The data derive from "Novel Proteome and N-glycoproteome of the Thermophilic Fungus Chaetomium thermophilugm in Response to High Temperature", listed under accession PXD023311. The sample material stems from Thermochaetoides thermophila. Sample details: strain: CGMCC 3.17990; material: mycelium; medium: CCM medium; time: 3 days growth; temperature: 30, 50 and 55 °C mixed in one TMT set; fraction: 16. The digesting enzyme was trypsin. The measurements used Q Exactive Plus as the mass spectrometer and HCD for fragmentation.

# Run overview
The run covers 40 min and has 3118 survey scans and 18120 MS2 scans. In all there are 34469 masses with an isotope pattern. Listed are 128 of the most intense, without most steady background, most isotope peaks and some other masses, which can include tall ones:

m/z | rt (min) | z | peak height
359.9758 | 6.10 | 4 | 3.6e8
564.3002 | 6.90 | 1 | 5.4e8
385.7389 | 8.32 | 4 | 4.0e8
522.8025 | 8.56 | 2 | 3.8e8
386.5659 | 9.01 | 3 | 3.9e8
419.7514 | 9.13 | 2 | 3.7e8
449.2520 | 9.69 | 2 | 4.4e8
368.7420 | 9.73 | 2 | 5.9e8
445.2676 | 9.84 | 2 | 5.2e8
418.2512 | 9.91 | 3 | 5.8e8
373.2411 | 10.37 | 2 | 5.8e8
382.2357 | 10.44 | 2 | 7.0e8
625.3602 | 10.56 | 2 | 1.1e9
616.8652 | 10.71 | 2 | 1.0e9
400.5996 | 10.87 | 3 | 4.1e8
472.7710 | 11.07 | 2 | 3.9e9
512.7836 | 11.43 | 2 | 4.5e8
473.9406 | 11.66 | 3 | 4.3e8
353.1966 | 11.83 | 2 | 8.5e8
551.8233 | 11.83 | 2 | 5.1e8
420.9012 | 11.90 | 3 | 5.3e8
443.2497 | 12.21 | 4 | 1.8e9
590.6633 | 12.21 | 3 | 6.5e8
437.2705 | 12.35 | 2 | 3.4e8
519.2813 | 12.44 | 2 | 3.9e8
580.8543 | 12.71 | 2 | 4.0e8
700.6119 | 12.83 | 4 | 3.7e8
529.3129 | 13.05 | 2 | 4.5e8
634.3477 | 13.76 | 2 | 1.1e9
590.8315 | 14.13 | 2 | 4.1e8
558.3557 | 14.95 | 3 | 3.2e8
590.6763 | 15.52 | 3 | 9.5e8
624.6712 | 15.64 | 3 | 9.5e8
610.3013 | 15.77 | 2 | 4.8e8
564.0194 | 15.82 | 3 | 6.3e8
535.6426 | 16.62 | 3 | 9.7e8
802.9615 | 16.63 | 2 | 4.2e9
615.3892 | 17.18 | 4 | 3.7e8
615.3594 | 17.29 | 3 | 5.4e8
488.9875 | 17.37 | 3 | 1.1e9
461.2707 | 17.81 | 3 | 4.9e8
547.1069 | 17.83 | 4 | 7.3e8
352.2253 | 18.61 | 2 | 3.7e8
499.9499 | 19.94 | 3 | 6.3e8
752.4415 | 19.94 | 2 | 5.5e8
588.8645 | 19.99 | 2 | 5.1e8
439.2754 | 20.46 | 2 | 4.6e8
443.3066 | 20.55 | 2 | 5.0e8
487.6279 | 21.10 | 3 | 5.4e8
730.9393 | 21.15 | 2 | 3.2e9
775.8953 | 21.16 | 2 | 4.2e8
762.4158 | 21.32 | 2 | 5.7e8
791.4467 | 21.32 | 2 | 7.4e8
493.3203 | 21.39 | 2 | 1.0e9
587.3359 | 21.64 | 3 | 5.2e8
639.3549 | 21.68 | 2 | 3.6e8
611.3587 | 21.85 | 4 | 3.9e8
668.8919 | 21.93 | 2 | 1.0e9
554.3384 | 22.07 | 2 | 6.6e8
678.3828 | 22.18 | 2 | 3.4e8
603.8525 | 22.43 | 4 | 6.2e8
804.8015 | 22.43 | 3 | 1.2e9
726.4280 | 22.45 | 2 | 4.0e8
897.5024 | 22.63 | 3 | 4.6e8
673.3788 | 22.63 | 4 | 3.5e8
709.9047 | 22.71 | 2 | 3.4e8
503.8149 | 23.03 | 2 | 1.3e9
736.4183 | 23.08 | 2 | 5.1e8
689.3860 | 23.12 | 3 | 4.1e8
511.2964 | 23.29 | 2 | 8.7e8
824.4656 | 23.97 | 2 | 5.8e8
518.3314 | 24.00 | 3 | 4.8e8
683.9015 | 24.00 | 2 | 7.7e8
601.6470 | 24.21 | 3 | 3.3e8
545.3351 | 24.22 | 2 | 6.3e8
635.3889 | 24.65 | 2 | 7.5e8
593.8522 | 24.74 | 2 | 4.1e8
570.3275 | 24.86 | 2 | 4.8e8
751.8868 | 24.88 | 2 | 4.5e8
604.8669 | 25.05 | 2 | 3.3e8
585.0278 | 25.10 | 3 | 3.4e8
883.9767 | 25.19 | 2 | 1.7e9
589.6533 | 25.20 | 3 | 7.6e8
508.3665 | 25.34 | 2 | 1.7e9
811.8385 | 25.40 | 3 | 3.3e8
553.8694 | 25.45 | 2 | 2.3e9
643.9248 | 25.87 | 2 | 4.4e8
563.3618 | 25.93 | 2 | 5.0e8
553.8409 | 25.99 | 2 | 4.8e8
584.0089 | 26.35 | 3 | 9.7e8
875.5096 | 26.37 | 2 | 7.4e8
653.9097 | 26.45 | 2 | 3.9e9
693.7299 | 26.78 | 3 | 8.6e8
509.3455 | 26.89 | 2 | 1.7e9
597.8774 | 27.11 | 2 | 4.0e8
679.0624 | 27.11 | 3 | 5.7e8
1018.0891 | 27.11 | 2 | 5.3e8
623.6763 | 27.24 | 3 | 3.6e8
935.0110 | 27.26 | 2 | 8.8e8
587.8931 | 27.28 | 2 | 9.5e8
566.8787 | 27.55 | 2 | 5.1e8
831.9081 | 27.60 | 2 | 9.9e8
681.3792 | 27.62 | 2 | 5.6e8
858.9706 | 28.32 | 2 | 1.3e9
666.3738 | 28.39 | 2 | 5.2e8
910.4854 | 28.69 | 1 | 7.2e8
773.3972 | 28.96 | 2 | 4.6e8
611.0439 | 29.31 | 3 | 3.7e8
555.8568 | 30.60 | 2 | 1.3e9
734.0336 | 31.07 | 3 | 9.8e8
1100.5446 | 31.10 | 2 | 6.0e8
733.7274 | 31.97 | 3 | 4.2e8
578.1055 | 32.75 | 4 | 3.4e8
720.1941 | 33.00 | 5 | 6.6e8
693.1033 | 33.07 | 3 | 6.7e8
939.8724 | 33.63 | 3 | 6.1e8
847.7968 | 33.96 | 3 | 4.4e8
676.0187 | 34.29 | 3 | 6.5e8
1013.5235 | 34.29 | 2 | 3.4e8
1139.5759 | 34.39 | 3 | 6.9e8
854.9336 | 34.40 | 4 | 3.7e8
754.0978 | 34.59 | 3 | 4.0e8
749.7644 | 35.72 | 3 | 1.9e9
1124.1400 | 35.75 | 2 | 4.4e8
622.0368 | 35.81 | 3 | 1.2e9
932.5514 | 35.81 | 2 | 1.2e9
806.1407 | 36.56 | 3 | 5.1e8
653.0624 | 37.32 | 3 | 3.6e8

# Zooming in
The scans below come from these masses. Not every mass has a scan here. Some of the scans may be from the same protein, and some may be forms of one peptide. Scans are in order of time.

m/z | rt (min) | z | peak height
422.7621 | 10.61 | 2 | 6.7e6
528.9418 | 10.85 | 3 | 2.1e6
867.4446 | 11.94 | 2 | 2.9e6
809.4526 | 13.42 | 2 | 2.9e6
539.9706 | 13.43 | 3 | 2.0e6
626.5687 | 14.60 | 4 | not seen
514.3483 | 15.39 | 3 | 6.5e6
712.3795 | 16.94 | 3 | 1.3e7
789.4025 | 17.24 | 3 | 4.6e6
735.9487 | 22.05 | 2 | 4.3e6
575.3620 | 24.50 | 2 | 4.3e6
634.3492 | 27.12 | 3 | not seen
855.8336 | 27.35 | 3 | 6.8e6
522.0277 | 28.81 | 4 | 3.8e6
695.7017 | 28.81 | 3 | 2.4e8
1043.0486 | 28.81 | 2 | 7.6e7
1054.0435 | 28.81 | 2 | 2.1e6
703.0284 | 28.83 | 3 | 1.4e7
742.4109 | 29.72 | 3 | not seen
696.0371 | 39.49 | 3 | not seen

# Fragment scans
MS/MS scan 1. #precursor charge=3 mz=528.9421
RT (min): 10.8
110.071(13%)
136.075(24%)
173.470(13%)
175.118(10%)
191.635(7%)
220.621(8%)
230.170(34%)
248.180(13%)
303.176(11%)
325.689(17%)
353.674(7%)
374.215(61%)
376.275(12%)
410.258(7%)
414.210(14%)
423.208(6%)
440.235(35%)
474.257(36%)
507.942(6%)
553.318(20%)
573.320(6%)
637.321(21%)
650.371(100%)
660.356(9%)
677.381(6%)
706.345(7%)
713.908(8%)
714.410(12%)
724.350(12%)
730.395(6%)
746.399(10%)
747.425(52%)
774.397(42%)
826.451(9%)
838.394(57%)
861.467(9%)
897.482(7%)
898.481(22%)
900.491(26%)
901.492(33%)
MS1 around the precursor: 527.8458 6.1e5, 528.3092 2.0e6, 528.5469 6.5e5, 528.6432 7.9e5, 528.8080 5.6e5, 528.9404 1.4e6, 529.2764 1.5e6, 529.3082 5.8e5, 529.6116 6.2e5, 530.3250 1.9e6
Peak identities: 175.118 = y1, 303.176 = y3, 440.235 = y4, 220.621 = y4^2, 553.318 = y5, 650.371 = y6, 325.689 = y6^2, 747.425 = y7, 374.215 = y7^2, 861.467 = y8, 474.257 = b2, 637.321 = b3, 724.350 = b4, 838.394 = b5, 423.208 = y4-NH3, 730.395 = y7-NH3, 410.258 = b2-CH4SO, 573.320 = b3-CH4SO, 660.356 = b4-CH4SO, 706.345 = b4-H2O, 774.397 = b5-CH4SO, 110.071 = immonium H, 136.075 = immonium Y, 230.170 = whole tag
Proposed sequence: [+229.1629]-PM[+15.9949]YSNPPIHGAR, 99%

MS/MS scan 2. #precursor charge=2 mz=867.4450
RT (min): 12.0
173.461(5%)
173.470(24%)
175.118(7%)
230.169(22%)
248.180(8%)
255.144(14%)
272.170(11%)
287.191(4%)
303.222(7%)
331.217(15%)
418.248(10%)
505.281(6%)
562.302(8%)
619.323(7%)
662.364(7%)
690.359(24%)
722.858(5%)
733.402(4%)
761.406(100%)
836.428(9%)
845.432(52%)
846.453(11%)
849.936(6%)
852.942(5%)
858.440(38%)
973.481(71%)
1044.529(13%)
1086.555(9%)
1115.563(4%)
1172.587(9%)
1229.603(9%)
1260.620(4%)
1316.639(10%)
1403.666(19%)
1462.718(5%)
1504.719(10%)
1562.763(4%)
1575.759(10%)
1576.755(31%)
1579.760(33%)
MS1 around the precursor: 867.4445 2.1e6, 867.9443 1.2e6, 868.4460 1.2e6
Peak identities: 175.118 = y1, 272.170 = y2, 1044.529 = y10, 1115.563 = y11, 1172.587 = y12, 1229.603 = y13, 1316.639 = y14, 1403.666 = y15, 331.217 = b1, 418.248 = b2, 505.281 = b3, 562.302 = b4, 619.323 = b5, 690.359 = b6, 858.440 = b8, 973.481 = b9, 1086.555 = b10, 1260.620 = b12, 1462.718 = b14, 255.144 = y2-NH3, 303.222 = a1, 662.364 = a6, 230.169 = whole tag
Proposed sequence: [+229.1629]-TSSGGAAPDLSSTTPR, 99%

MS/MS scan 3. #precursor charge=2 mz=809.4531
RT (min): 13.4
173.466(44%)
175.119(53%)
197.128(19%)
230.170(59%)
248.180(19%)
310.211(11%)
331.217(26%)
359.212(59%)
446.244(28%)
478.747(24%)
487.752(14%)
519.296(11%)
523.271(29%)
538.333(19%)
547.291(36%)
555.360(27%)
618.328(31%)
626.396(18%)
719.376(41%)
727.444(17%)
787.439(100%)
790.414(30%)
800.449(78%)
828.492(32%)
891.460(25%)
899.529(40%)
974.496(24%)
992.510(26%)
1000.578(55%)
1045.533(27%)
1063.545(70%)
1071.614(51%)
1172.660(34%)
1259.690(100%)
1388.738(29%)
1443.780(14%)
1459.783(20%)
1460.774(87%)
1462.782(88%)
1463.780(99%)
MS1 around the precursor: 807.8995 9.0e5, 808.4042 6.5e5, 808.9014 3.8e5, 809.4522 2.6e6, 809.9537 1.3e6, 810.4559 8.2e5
Peak identities: 175.119 = y1, 555.360 = y5, 626.396 = y6, 727.444 = y7, 828.492 = y8, 899.529 = y9, 1000.578 = y10, 1071.614 = y11, 1172.660 = y12, 359.212 = b1, 446.244 = b2, 547.291 = b3, 618.328 = b4, 719.376 = b5, 790.414 = b6, 891.460 = b7, 992.510 = b8, 1063.545 = b9, 1443.780 = b13, 538.333 = y5-NH3, 974.496 = b8-H2O, 1045.533 = b9-H2O, 331.217 = a1, 519.296 = a3, 800.449 = precursor-H2O^2, 197.128 = internal-PV, 310.211 = internal-PVI, 230.170 = whole tag
Proposed sequence: [+229.1629]-ESTATATTAPVIAR, 99%

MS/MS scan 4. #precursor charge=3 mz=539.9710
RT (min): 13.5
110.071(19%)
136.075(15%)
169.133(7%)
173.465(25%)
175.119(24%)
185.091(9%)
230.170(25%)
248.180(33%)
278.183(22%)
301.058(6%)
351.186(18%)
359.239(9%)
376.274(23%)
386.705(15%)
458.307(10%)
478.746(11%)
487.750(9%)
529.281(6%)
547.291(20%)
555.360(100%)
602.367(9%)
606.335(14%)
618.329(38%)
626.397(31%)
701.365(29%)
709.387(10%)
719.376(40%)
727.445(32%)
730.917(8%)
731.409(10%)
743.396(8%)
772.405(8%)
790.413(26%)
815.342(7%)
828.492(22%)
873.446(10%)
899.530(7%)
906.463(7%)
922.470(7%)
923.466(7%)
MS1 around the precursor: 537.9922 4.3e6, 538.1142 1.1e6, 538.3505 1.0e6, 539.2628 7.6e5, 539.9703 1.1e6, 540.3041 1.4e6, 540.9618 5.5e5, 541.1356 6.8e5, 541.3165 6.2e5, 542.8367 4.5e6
Same neutral mass as scan 3, at another charge and at about the same time. Shared peaks include scan 3's b5, b6, y1, y5, y6, y7, y8 and y9.
Peak identities: 175.119 = y1, 359.239 = y3, 458.307 = y4, 555.360 = y5, 278.183 = y5^2, 626.397 = y6, 727.445 = y7, 828.492 = y8, 899.530 = y9, 547.291 = b3, 618.329 = b4, 719.376 = b5, 790.413 = b6, 529.281 = b3-H2O, 701.365 = b5-H2O, 772.405 = b6-H2O, 873.446 = b7-H2O, 230.170 = whole tag
Proposed sequence: [+229.1629]-ESTATATTAPVIAR, 99%

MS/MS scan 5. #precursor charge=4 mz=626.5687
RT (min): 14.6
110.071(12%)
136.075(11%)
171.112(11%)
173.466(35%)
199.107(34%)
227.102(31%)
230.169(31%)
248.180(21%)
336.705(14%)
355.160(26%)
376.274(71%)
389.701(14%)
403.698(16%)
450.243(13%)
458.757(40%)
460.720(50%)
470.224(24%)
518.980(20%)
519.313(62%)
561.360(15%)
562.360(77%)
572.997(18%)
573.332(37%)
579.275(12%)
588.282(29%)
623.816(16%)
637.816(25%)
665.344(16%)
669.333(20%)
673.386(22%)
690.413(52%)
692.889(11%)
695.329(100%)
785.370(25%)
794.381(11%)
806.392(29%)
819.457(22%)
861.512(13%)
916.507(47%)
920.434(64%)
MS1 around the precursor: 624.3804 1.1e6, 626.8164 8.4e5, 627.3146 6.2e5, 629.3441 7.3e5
Peak identities: 376.274 = y1, 562.360 = y2, 690.413 = y3, 819.457 = y4, 916.507 = y5, 458.757 = y5^2, 669.333 = b4, 806.392 = b5, 403.698 = b5^2, 920.434 = b6, 460.720 = b6^2, 588.282 = b9^2, 637.816 = b10^2, 695.329 = b11^2, 794.381 = b13^2, 673.386 = y3-NH3, 450.243 = y5-NH3^2, 579.275 = b9-H2O^2, 785.370 = b13-H2O^2, 171.112 = internal-PT-CO, 199.107 = internal-PT, 227.102 = internal-PE, 355.160 = internal-PEQ, 470.224 = internal-PTGVD, 110.071 = immonium H, 230.169 = whole tag
Proposed sequence: [+229.1629]-HAC[+57.0215]AHNPTGVDPTPEQWK[+229.1629], 99%

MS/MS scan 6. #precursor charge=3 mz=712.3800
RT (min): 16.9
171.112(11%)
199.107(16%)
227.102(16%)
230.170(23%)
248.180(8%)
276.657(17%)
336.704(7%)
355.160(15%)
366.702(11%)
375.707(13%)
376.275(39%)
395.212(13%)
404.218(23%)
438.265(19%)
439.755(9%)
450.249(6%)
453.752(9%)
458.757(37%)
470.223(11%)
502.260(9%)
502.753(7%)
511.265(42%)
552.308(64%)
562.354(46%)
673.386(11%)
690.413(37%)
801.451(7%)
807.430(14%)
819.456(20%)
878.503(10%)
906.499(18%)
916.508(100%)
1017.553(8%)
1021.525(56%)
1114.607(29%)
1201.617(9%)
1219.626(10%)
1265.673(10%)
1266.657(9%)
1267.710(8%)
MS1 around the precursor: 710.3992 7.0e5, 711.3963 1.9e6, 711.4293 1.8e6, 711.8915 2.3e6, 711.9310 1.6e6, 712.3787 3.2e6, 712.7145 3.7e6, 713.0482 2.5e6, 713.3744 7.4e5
Against scan 5, the neutral mass is about 368.13 Da lighter. Shared peaks include scan 5's y1, y2, y3, y4, y5 and y5^2. Shifted by that mass, divided by the ion's charge: that scan's b5 to 438.265 (b2 here), b6 to 552.308 (b3 here), b6^2 to 276.657 (b3^2 here), b9^2 to 404.218 (b6^2 here), b10^2 to 453.752 (b7^2 here).
Peak identities: 376.275 = y1, 562.354 = y2, 690.413 = y3, 819.456 = y4, 916.508 = y5, 458.757 = y5^2, 1017.553 = y6, 1114.607 = y7, 438.265 = b2, 552.308 = b3, 276.657 = b3^2, 375.707 = b5^2, 807.430 = b6, 404.218 = b6^2, 906.499 = b7, 453.752 = b7^2, 1021.525 = b8, 511.265 = b8^2, 1219.626 = b10, 673.386 = y3-NH3, 801.451 = y4-H2O, 366.702 = b5-H2O^2, 395.212 = b6-H2O^2, 502.260 = b8-H2O^2, 502.753 = b8-NH3^2, 1201.617 = b10-H2O, 878.503 = a7, 171.112 = internal-PT-CO, 199.107 = internal-PT, 227.102 = internal-PE, 355.160 = internal-PEQ, 470.223 = internal-PTGVD, 230.170 = whole tag
Proposed sequence: [+229.1629]-AHNPTGVDPTPEQWK[+229.1629], 99%

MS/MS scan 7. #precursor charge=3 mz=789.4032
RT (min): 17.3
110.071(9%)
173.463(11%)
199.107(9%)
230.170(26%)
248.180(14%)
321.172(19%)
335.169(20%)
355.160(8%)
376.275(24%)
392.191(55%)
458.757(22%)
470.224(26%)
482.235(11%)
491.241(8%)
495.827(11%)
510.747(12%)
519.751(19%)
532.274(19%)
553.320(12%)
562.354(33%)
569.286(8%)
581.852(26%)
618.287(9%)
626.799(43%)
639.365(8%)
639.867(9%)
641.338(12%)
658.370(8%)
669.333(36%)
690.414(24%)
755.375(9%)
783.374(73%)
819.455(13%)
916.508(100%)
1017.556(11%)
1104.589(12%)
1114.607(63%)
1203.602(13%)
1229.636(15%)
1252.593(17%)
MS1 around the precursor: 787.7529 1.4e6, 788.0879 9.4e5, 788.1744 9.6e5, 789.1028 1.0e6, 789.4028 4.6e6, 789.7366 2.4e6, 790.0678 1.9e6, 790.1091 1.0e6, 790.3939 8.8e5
Against scan 5, the neutral mass is about 137.06 Da lighter. Shared peaks include that scan's y1, y2, y3, y4, y5 and y5^2. Moved by the same mass, divided by the ion's charge: scan 5's b4 to 532.274 (b3 here), b5 to 669.333 (b4 here), b5^2 to 335.169 (b4^2 here), b6 to 783.374 (b5 here), b6^2 to 392.191 (b5^2 here).
Peak identities: 376.275 = y1, 562.354 = y2, 690.414 = y3, 819.455 = y4, 916.508 = y5, 458.757 = y5^2, 1017.556 = y6, 1114.607 = y7, 1229.636 = y8, 532.274 = b3, 669.333 = b4, 335.169 = b4^2, 783.374 = b5, 392.191 = b5^2, 491.241 = b7^2, 519.751 = b8^2, 569.286 = b9^2, 1252.593 = b10, 626.799 = b10^2, 482.235 = b7-H2O^2, 510.747 = b8-H2O^2, 618.287 = b10-NH3^2, 641.338 = a4, 755.375 = a5, 199.107 = internal-PT, 355.160 = internal-PEQ, 470.224 = internal-PTGVD, 110.071 = immonium H, 230.170 = whole tag
Proposed sequence: [+229.1629]-AC[+57.0215]AHNPTGVDPTPEQWK[+229.1629], 99%

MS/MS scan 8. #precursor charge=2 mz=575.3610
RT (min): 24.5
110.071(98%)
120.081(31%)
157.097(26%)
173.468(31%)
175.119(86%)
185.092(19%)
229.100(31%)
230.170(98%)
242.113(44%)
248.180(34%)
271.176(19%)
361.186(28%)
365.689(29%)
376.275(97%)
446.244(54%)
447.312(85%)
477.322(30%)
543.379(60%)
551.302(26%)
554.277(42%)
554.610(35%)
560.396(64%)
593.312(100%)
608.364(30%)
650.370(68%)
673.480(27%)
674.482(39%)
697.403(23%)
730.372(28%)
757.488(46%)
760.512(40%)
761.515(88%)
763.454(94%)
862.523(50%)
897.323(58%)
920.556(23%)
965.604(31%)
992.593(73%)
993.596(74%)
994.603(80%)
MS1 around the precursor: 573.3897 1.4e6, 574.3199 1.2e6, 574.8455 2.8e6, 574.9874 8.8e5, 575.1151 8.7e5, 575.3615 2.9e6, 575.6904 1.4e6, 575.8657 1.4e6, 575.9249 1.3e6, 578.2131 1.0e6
Peak identities: 175.119 = y1, 757.488 = y7, 551.302 = b3, 650.370 = b4, 763.454 = b5, 862.523 = b6, 271.176 = y2-NH3, 230.170 = whole tag
Proposed sequence: [+229.1629]-YSAVLVLR, 99%

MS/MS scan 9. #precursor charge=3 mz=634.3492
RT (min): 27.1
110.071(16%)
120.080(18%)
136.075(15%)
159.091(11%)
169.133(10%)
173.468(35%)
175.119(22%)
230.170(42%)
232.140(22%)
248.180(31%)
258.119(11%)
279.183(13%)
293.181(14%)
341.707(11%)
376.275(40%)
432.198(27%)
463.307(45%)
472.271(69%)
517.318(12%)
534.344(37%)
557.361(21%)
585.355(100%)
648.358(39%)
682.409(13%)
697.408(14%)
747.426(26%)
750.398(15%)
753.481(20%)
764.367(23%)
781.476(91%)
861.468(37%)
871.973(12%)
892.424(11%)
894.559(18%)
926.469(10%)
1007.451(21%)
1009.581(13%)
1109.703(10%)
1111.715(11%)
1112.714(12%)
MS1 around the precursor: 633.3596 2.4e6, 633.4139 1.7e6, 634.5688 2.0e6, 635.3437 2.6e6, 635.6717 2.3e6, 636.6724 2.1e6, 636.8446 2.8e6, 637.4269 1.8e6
Peak identities: 376.275 = y1, 463.307 = y2, 534.344 = y3, 697.408 = y4, 926.469 = y6, 517.318 = b3, 648.358 = b4, 747.426 = b5, 861.468 = b6, 136.075 = immonium Y, 230.170 = whole tag
Proposed sequence: [+229.1629]-LSSMVNLNDYASK[+229.1629] at M+1, 99%

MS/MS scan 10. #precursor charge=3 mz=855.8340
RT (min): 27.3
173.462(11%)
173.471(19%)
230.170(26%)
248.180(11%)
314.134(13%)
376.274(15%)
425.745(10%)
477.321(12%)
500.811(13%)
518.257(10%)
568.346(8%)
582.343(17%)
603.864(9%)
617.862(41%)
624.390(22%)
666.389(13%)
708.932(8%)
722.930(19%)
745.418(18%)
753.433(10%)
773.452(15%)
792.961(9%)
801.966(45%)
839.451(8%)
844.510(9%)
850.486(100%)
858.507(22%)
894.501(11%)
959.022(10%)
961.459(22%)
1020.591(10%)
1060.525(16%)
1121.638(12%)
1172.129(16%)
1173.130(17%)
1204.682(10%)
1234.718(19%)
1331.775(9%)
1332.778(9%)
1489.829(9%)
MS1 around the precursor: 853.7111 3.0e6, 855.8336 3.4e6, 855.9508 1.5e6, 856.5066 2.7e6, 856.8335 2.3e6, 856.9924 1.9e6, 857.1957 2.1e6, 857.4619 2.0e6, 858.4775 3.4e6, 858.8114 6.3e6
Peak identities: 376.274 = y1, 477.321 = y2, 624.390 = y3, 753.433 = y4, 850.486 = y5, 425.745 = y5^2, 1020.591 = y7, 1121.638 = y8, 500.811 = b4^2, 582.343 = b5^2, 1234.718 = b6, 617.862 = b6^2, 1331.775 = b7, 666.389 = b7^2, 722.930 = b8^2, 773.452 = b9^2, 801.966 = b10^2, 858.507 = b11^2, 792.961 = b10-H2O^2, 230.170 = whole tag, 1332.778 = b7 13C
Proposed sequence: [+229.1629]-LNK[+229.1629]E[+57.0215]YAPITGLPEFTK[+229.1629], 70% or something else, 30%

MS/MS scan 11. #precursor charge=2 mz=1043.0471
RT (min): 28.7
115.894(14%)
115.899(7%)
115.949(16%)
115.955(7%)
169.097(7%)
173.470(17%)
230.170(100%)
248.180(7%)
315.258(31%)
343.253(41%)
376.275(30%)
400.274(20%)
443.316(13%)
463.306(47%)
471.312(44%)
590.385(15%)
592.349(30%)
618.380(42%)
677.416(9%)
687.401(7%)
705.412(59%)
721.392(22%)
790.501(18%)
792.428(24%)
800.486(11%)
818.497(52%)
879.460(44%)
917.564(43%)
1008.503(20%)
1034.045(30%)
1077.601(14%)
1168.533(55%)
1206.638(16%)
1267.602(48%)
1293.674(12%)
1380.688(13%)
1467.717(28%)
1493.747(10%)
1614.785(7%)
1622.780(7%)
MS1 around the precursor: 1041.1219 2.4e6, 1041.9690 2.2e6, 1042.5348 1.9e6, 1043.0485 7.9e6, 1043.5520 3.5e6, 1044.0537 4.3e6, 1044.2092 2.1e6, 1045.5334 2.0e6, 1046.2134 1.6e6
Peak identities: 376.275 = y1, 463.306 = y2, 592.349 = y3, 721.392 = y4, 792.428 = y5, 879.460 = y6, 1008.503 = y7, 1168.533 = y8, 1267.602 = y9, 1380.688 = y10, 1467.717 = y11, 1614.785 = y12, 343.253 = b1, 400.274 = b2, 471.312 = b3, 618.380 = b4, 705.412 = b5, 818.497 = b6, 917.564 = b7, 1077.601 = b8, 1206.638 = b9, 1293.674 = b10, 1493.747 = b12, 1622.780 = b13, 687.401 = b5-H2O, 800.486 = b6-H2O, 315.258 = a1, 443.316 = a3, 590.385 = a4, 677.416 = a5, 790.501 = a6, 1034.045 = precursor-H2O^2, 230.170 = whole tag
Proposed sequence: [+229.1629]-IGAFSIVC[+57.0215]ESAEESK[+229.1629], 99%

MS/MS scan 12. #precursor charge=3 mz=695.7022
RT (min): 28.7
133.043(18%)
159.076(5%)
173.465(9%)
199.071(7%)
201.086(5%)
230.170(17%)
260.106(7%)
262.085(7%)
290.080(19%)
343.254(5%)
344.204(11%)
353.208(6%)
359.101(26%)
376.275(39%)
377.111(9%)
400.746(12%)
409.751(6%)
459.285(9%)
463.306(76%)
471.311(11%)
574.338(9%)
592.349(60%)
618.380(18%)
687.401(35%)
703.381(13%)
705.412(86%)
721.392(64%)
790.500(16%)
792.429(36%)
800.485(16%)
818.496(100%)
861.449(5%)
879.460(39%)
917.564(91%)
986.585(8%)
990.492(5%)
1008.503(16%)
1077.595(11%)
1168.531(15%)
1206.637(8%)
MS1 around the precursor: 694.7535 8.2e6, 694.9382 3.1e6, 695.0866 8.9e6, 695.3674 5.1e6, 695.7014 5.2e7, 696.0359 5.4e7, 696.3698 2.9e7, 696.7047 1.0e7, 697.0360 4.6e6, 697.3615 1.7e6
Same neutral mass as scan 11, at another charge and at about the same time. The peaks in common include that scan's y1, y2, y3, y4, y5, y6, y7 and y8.
Peak identities: 376.275 = y1, 463.306 = y2, 592.349 = y3, 721.392 = y4, 792.429 = y5, 879.460 = y6, 1008.503 = y7, 1168.531 = y8, 343.254 = b1, 471.311 = b3, 618.380 = b4, 705.412 = b5, 818.496 = b6, 917.564 = b7, 1077.595 = b8, 1206.637 = b9, 574.338 = y3-H2O, 703.381 = y4-H2O, 861.449 = y6-H2O, 990.492 = y7-H2O, 687.401 = b5-H2O, 800.485 = b6-H2O, 790.500 = a6, 159.076 = internal-SA, 201.086 = internal-AE, 260.106 = internal-VC[+57.0215], 262.085 = internal-C[+57.0215]E-CO, 290.080 = internal-C[+57.0215]E, 359.101 = internal-C[+57.0215]ES-H2O, 377.111 = internal-C[+57.0215]ES, 133.043 = immonium C(cam), 230.170 = whole tag
Proposed sequence: [+229.1629]-IGAFSIVC[+57.0215]ESAEESK[+229.1629], 99%

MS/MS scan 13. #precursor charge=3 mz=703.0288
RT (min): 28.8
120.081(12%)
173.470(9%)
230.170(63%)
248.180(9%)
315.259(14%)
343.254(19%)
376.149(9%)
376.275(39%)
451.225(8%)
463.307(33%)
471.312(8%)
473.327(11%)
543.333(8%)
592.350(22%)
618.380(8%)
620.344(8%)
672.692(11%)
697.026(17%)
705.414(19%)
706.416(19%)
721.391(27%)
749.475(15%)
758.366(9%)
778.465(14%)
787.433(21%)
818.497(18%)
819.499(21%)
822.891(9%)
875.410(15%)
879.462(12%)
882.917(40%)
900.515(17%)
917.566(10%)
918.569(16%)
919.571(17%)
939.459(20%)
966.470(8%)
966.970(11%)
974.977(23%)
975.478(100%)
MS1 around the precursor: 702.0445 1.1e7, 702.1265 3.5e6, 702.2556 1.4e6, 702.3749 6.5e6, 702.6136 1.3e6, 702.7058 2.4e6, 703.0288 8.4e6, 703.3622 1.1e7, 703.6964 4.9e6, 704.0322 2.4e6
Compared with scan 12, this peptide measures about 21.98 Da heavier. The peaks in common include scan 12's b5, b6, b7, y1, y2, y3, y4 and y6.
Peak identities: 376.275 = y1, 463.307 = y2, 592.350 = y3, 721.391 = y4, 879.462 = y6, 882.917 = y14^2, 343.254 = b1, 471.312 = b3, 618.380 = b4, 705.414 = b5, 818.497 = b6, 917.566 = b7, 315.259 = a1, 697.026 = precursor-H2O^3, 120.081 = immonium F, 230.170 = whole tag
Proposed sequence: [+229.1629]-IGAFSIVC[+57.0215]ESAEESK[+229.1629] + a sodium ion in place of a proton (+21.982 Da) (site open), 90%

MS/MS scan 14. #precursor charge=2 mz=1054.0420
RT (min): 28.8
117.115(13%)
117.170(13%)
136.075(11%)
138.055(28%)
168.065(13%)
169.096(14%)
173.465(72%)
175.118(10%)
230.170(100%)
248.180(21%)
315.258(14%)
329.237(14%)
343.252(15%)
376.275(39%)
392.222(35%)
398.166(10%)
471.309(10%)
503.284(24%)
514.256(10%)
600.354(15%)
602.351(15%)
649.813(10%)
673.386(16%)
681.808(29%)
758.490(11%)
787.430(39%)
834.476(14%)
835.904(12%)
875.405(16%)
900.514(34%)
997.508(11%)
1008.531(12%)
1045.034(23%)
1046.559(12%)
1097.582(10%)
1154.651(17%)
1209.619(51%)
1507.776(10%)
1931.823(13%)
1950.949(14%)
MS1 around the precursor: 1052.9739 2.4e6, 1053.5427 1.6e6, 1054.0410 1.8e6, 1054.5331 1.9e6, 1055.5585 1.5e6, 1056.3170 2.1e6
Peak identities: 376.275 = y1, 343.252 = b1, 471.309 = b3, 315.258 = a1, 1045.034 = precursor-H2O^2, 230.170 = whole tag
Proposed sequence: [+229.1629]-IGAFSIVC[+57.0215]ESAEESK[+229.1629], carrying a sodium ion in place of a proton (+21.982 Da) at an undetermined site, 15% or [+229.1629]-LHNNSM[+15.9949]NNRHRAQNR, 5% or [+229.1629]-M[+15.9949]HDGRC[+57.0215]C[+57.0215]GVVLRVFR, 5% or something else, 75%
More than one sequence is compatible with the scan.

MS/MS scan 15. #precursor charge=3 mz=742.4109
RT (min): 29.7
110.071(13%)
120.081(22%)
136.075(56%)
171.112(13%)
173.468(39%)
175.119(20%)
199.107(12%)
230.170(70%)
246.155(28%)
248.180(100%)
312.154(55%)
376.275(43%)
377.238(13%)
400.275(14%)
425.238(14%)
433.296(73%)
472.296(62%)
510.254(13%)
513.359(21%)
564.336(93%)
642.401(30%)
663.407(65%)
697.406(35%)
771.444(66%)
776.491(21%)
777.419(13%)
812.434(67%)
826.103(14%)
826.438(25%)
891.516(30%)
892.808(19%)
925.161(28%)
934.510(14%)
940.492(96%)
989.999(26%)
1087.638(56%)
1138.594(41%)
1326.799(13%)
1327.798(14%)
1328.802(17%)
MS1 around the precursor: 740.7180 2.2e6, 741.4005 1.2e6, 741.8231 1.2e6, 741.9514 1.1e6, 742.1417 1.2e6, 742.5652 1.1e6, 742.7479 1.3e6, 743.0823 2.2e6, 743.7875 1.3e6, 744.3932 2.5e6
Peak identities: 376.275 = y1, 433.296 = y2, 564.336 = y3, 663.407 = y4, 776.491 = y5, 891.516 = y6, 1087.638 = y8, 472.296 = b2, 697.406 = b4, 812.434 = b5, 940.492 = b6, 1138.594 = b8, 171.112 = internal-PT-CO, 199.107 = internal-PT, 312.154 = internal-PVD, 425.238 = internal-PVDI, 510.254 = internal-PTPVD, 230.170 = whole tag
Proposed sequence: [+229.1629]-ELPQDQPTPVDIVMGK[+229.1629], 99%

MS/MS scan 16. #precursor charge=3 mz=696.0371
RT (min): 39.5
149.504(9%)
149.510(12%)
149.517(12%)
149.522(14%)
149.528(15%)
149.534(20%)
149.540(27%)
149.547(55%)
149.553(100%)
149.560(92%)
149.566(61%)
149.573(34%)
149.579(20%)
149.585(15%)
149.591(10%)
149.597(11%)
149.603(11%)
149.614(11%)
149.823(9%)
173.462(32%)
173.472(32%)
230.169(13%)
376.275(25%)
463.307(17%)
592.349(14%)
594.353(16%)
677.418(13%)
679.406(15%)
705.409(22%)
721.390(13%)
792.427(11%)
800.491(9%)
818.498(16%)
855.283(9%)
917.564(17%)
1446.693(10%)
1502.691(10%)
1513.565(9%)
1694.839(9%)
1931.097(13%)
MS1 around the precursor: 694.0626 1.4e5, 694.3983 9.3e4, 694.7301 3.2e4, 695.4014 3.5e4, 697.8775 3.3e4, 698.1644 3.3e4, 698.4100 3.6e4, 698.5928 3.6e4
Peak identities: 376.275 = y1, 463.307 = y2, 592.349 = y3, 721.390 = y4, 792.427 = y5, 705.409 = b5, 818.498 = b6, 917.564 = b7, 800.491 = b6-H2O, 677.418 = a5, 230.169 = whole tag
Proposed sequence: [+229.1629]-IGAFSIVC[+57.0215]ESAEESK[+229.1629] at M+1, 99%

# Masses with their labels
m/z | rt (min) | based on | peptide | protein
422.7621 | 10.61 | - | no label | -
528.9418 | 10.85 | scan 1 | [+229.1629]-PM[+15.9949]YSNPPIHGAR | Aspartate aminotransferase (G0RYU4)
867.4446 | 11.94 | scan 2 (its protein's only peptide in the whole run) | [+229.1629]-TSSGGAAPDLSSTTPR | Acyltransferase MbtK/IucB-like conserved domain-containing protein (G0SAS9) (rests on one peptide)
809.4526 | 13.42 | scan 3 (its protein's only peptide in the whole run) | [+229.1629]-ESTATATTAPVIAR | cyclin-dependent kinase (G0SFI9) (rests on one peptide)
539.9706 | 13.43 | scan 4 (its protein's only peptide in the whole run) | [+229.1629]-ESTATATTAPVIAR | cyclin-dependent kinase (G0SFI9) (rests on one peptide)
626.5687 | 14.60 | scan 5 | [+229.1629]-HAC[+57.0215]AHNPTGVDPTPEQWK[+229.1629] | Aspartate aminotransferase (G0RYU4)
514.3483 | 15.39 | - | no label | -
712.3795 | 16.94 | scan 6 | [+229.1629]-AHNPTGVDPTPEQWK[+229.1629] | Aspartate aminotransferase (G0RYU4)
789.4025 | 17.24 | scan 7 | [+229.1629]-AC[+57.0215]AHNPTGVDPTPEQWK[+229.1629] | Aspartate aminotransferase (G0RYU4)
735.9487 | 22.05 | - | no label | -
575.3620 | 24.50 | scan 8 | [+229.1629]-YSAVLVLR | Serine/threonine-protein kinase TOR (G0S9M0)
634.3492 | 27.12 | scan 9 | [+229.1629]-LSSMVNLNDYASK[+229.1629] at M+1 | Serine/threonine-protein kinase TOR (G0S9M0)
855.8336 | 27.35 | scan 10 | [+229.1629]-LNK[+229.1629]E[+57.0215]YAPITGLPEFTK[+229.1629] (uncertain) | Aspartate aminotransferase (G0RYU4), if the peptide is right
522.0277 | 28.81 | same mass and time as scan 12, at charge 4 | [+229.1629]-IGAFSIVC[+57.0215]ESAEESK[+229.1629] | Aspartate aminotransferase (G0RYU4)
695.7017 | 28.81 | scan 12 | [+229.1629]-IGAFSIVC[+57.0215]ESAEESK[+229.1629] | Aspartate aminotransferase (G0RYU4)
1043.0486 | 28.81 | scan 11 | [+229.1629]-IGAFSIVC[+57.0215]ESAEESK[+229.1629] | Aspartate aminotransferase (G0RYU4)
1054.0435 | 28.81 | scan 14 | [+229.1629]-IGAFSIVC[+57.0215]ESAEESK[+229.1629] and a sodium ion in place of a proton (+21.982 Da), position not fixed by the fragments (only a guess) | Aspartate aminotransferase (G0RYU4), if the peptide is right
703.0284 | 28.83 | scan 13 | [+229.1629]-IGAFSIVC[+57.0215]ESAEESK[+229.1629] + a sodium ion in place of a proton (+21.982 Da) (site open) | Aspartate aminotransferase (G0RYU4)
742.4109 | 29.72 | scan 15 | [+229.1629]-ELPQDQPTPVDIVMGK[+229.1629] | Serine/threonine-protein kinase TOR (G0S9M0)
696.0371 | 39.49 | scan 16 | [+229.1629]-IGAFSIVC[+57.0215]ESAEESK[+229.1629] at M+1 | Aspartate aminotransferase (G0RYU4)

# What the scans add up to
- Scans 1, 5, 6, 7, 11, 12, 13 and 16: 5 peptides of Aspartate aminotransferase (CTHT_0000600, G0RYU4, Chaetomium thermophilum). These scans cover residues 201-218, 279-293 and 305-316 of its 421 residues. Scans 10 and 14 may belong here too.
- Scans 8, 9 and 15: 3 peptides of Serine/threonine-protein kinase TOR (CTHT_0046380, G0S9M0, Chaetomium thermophilum). These scans cover residues 160-167, 1017-1029 and 1331-1346 of its 2440 residues.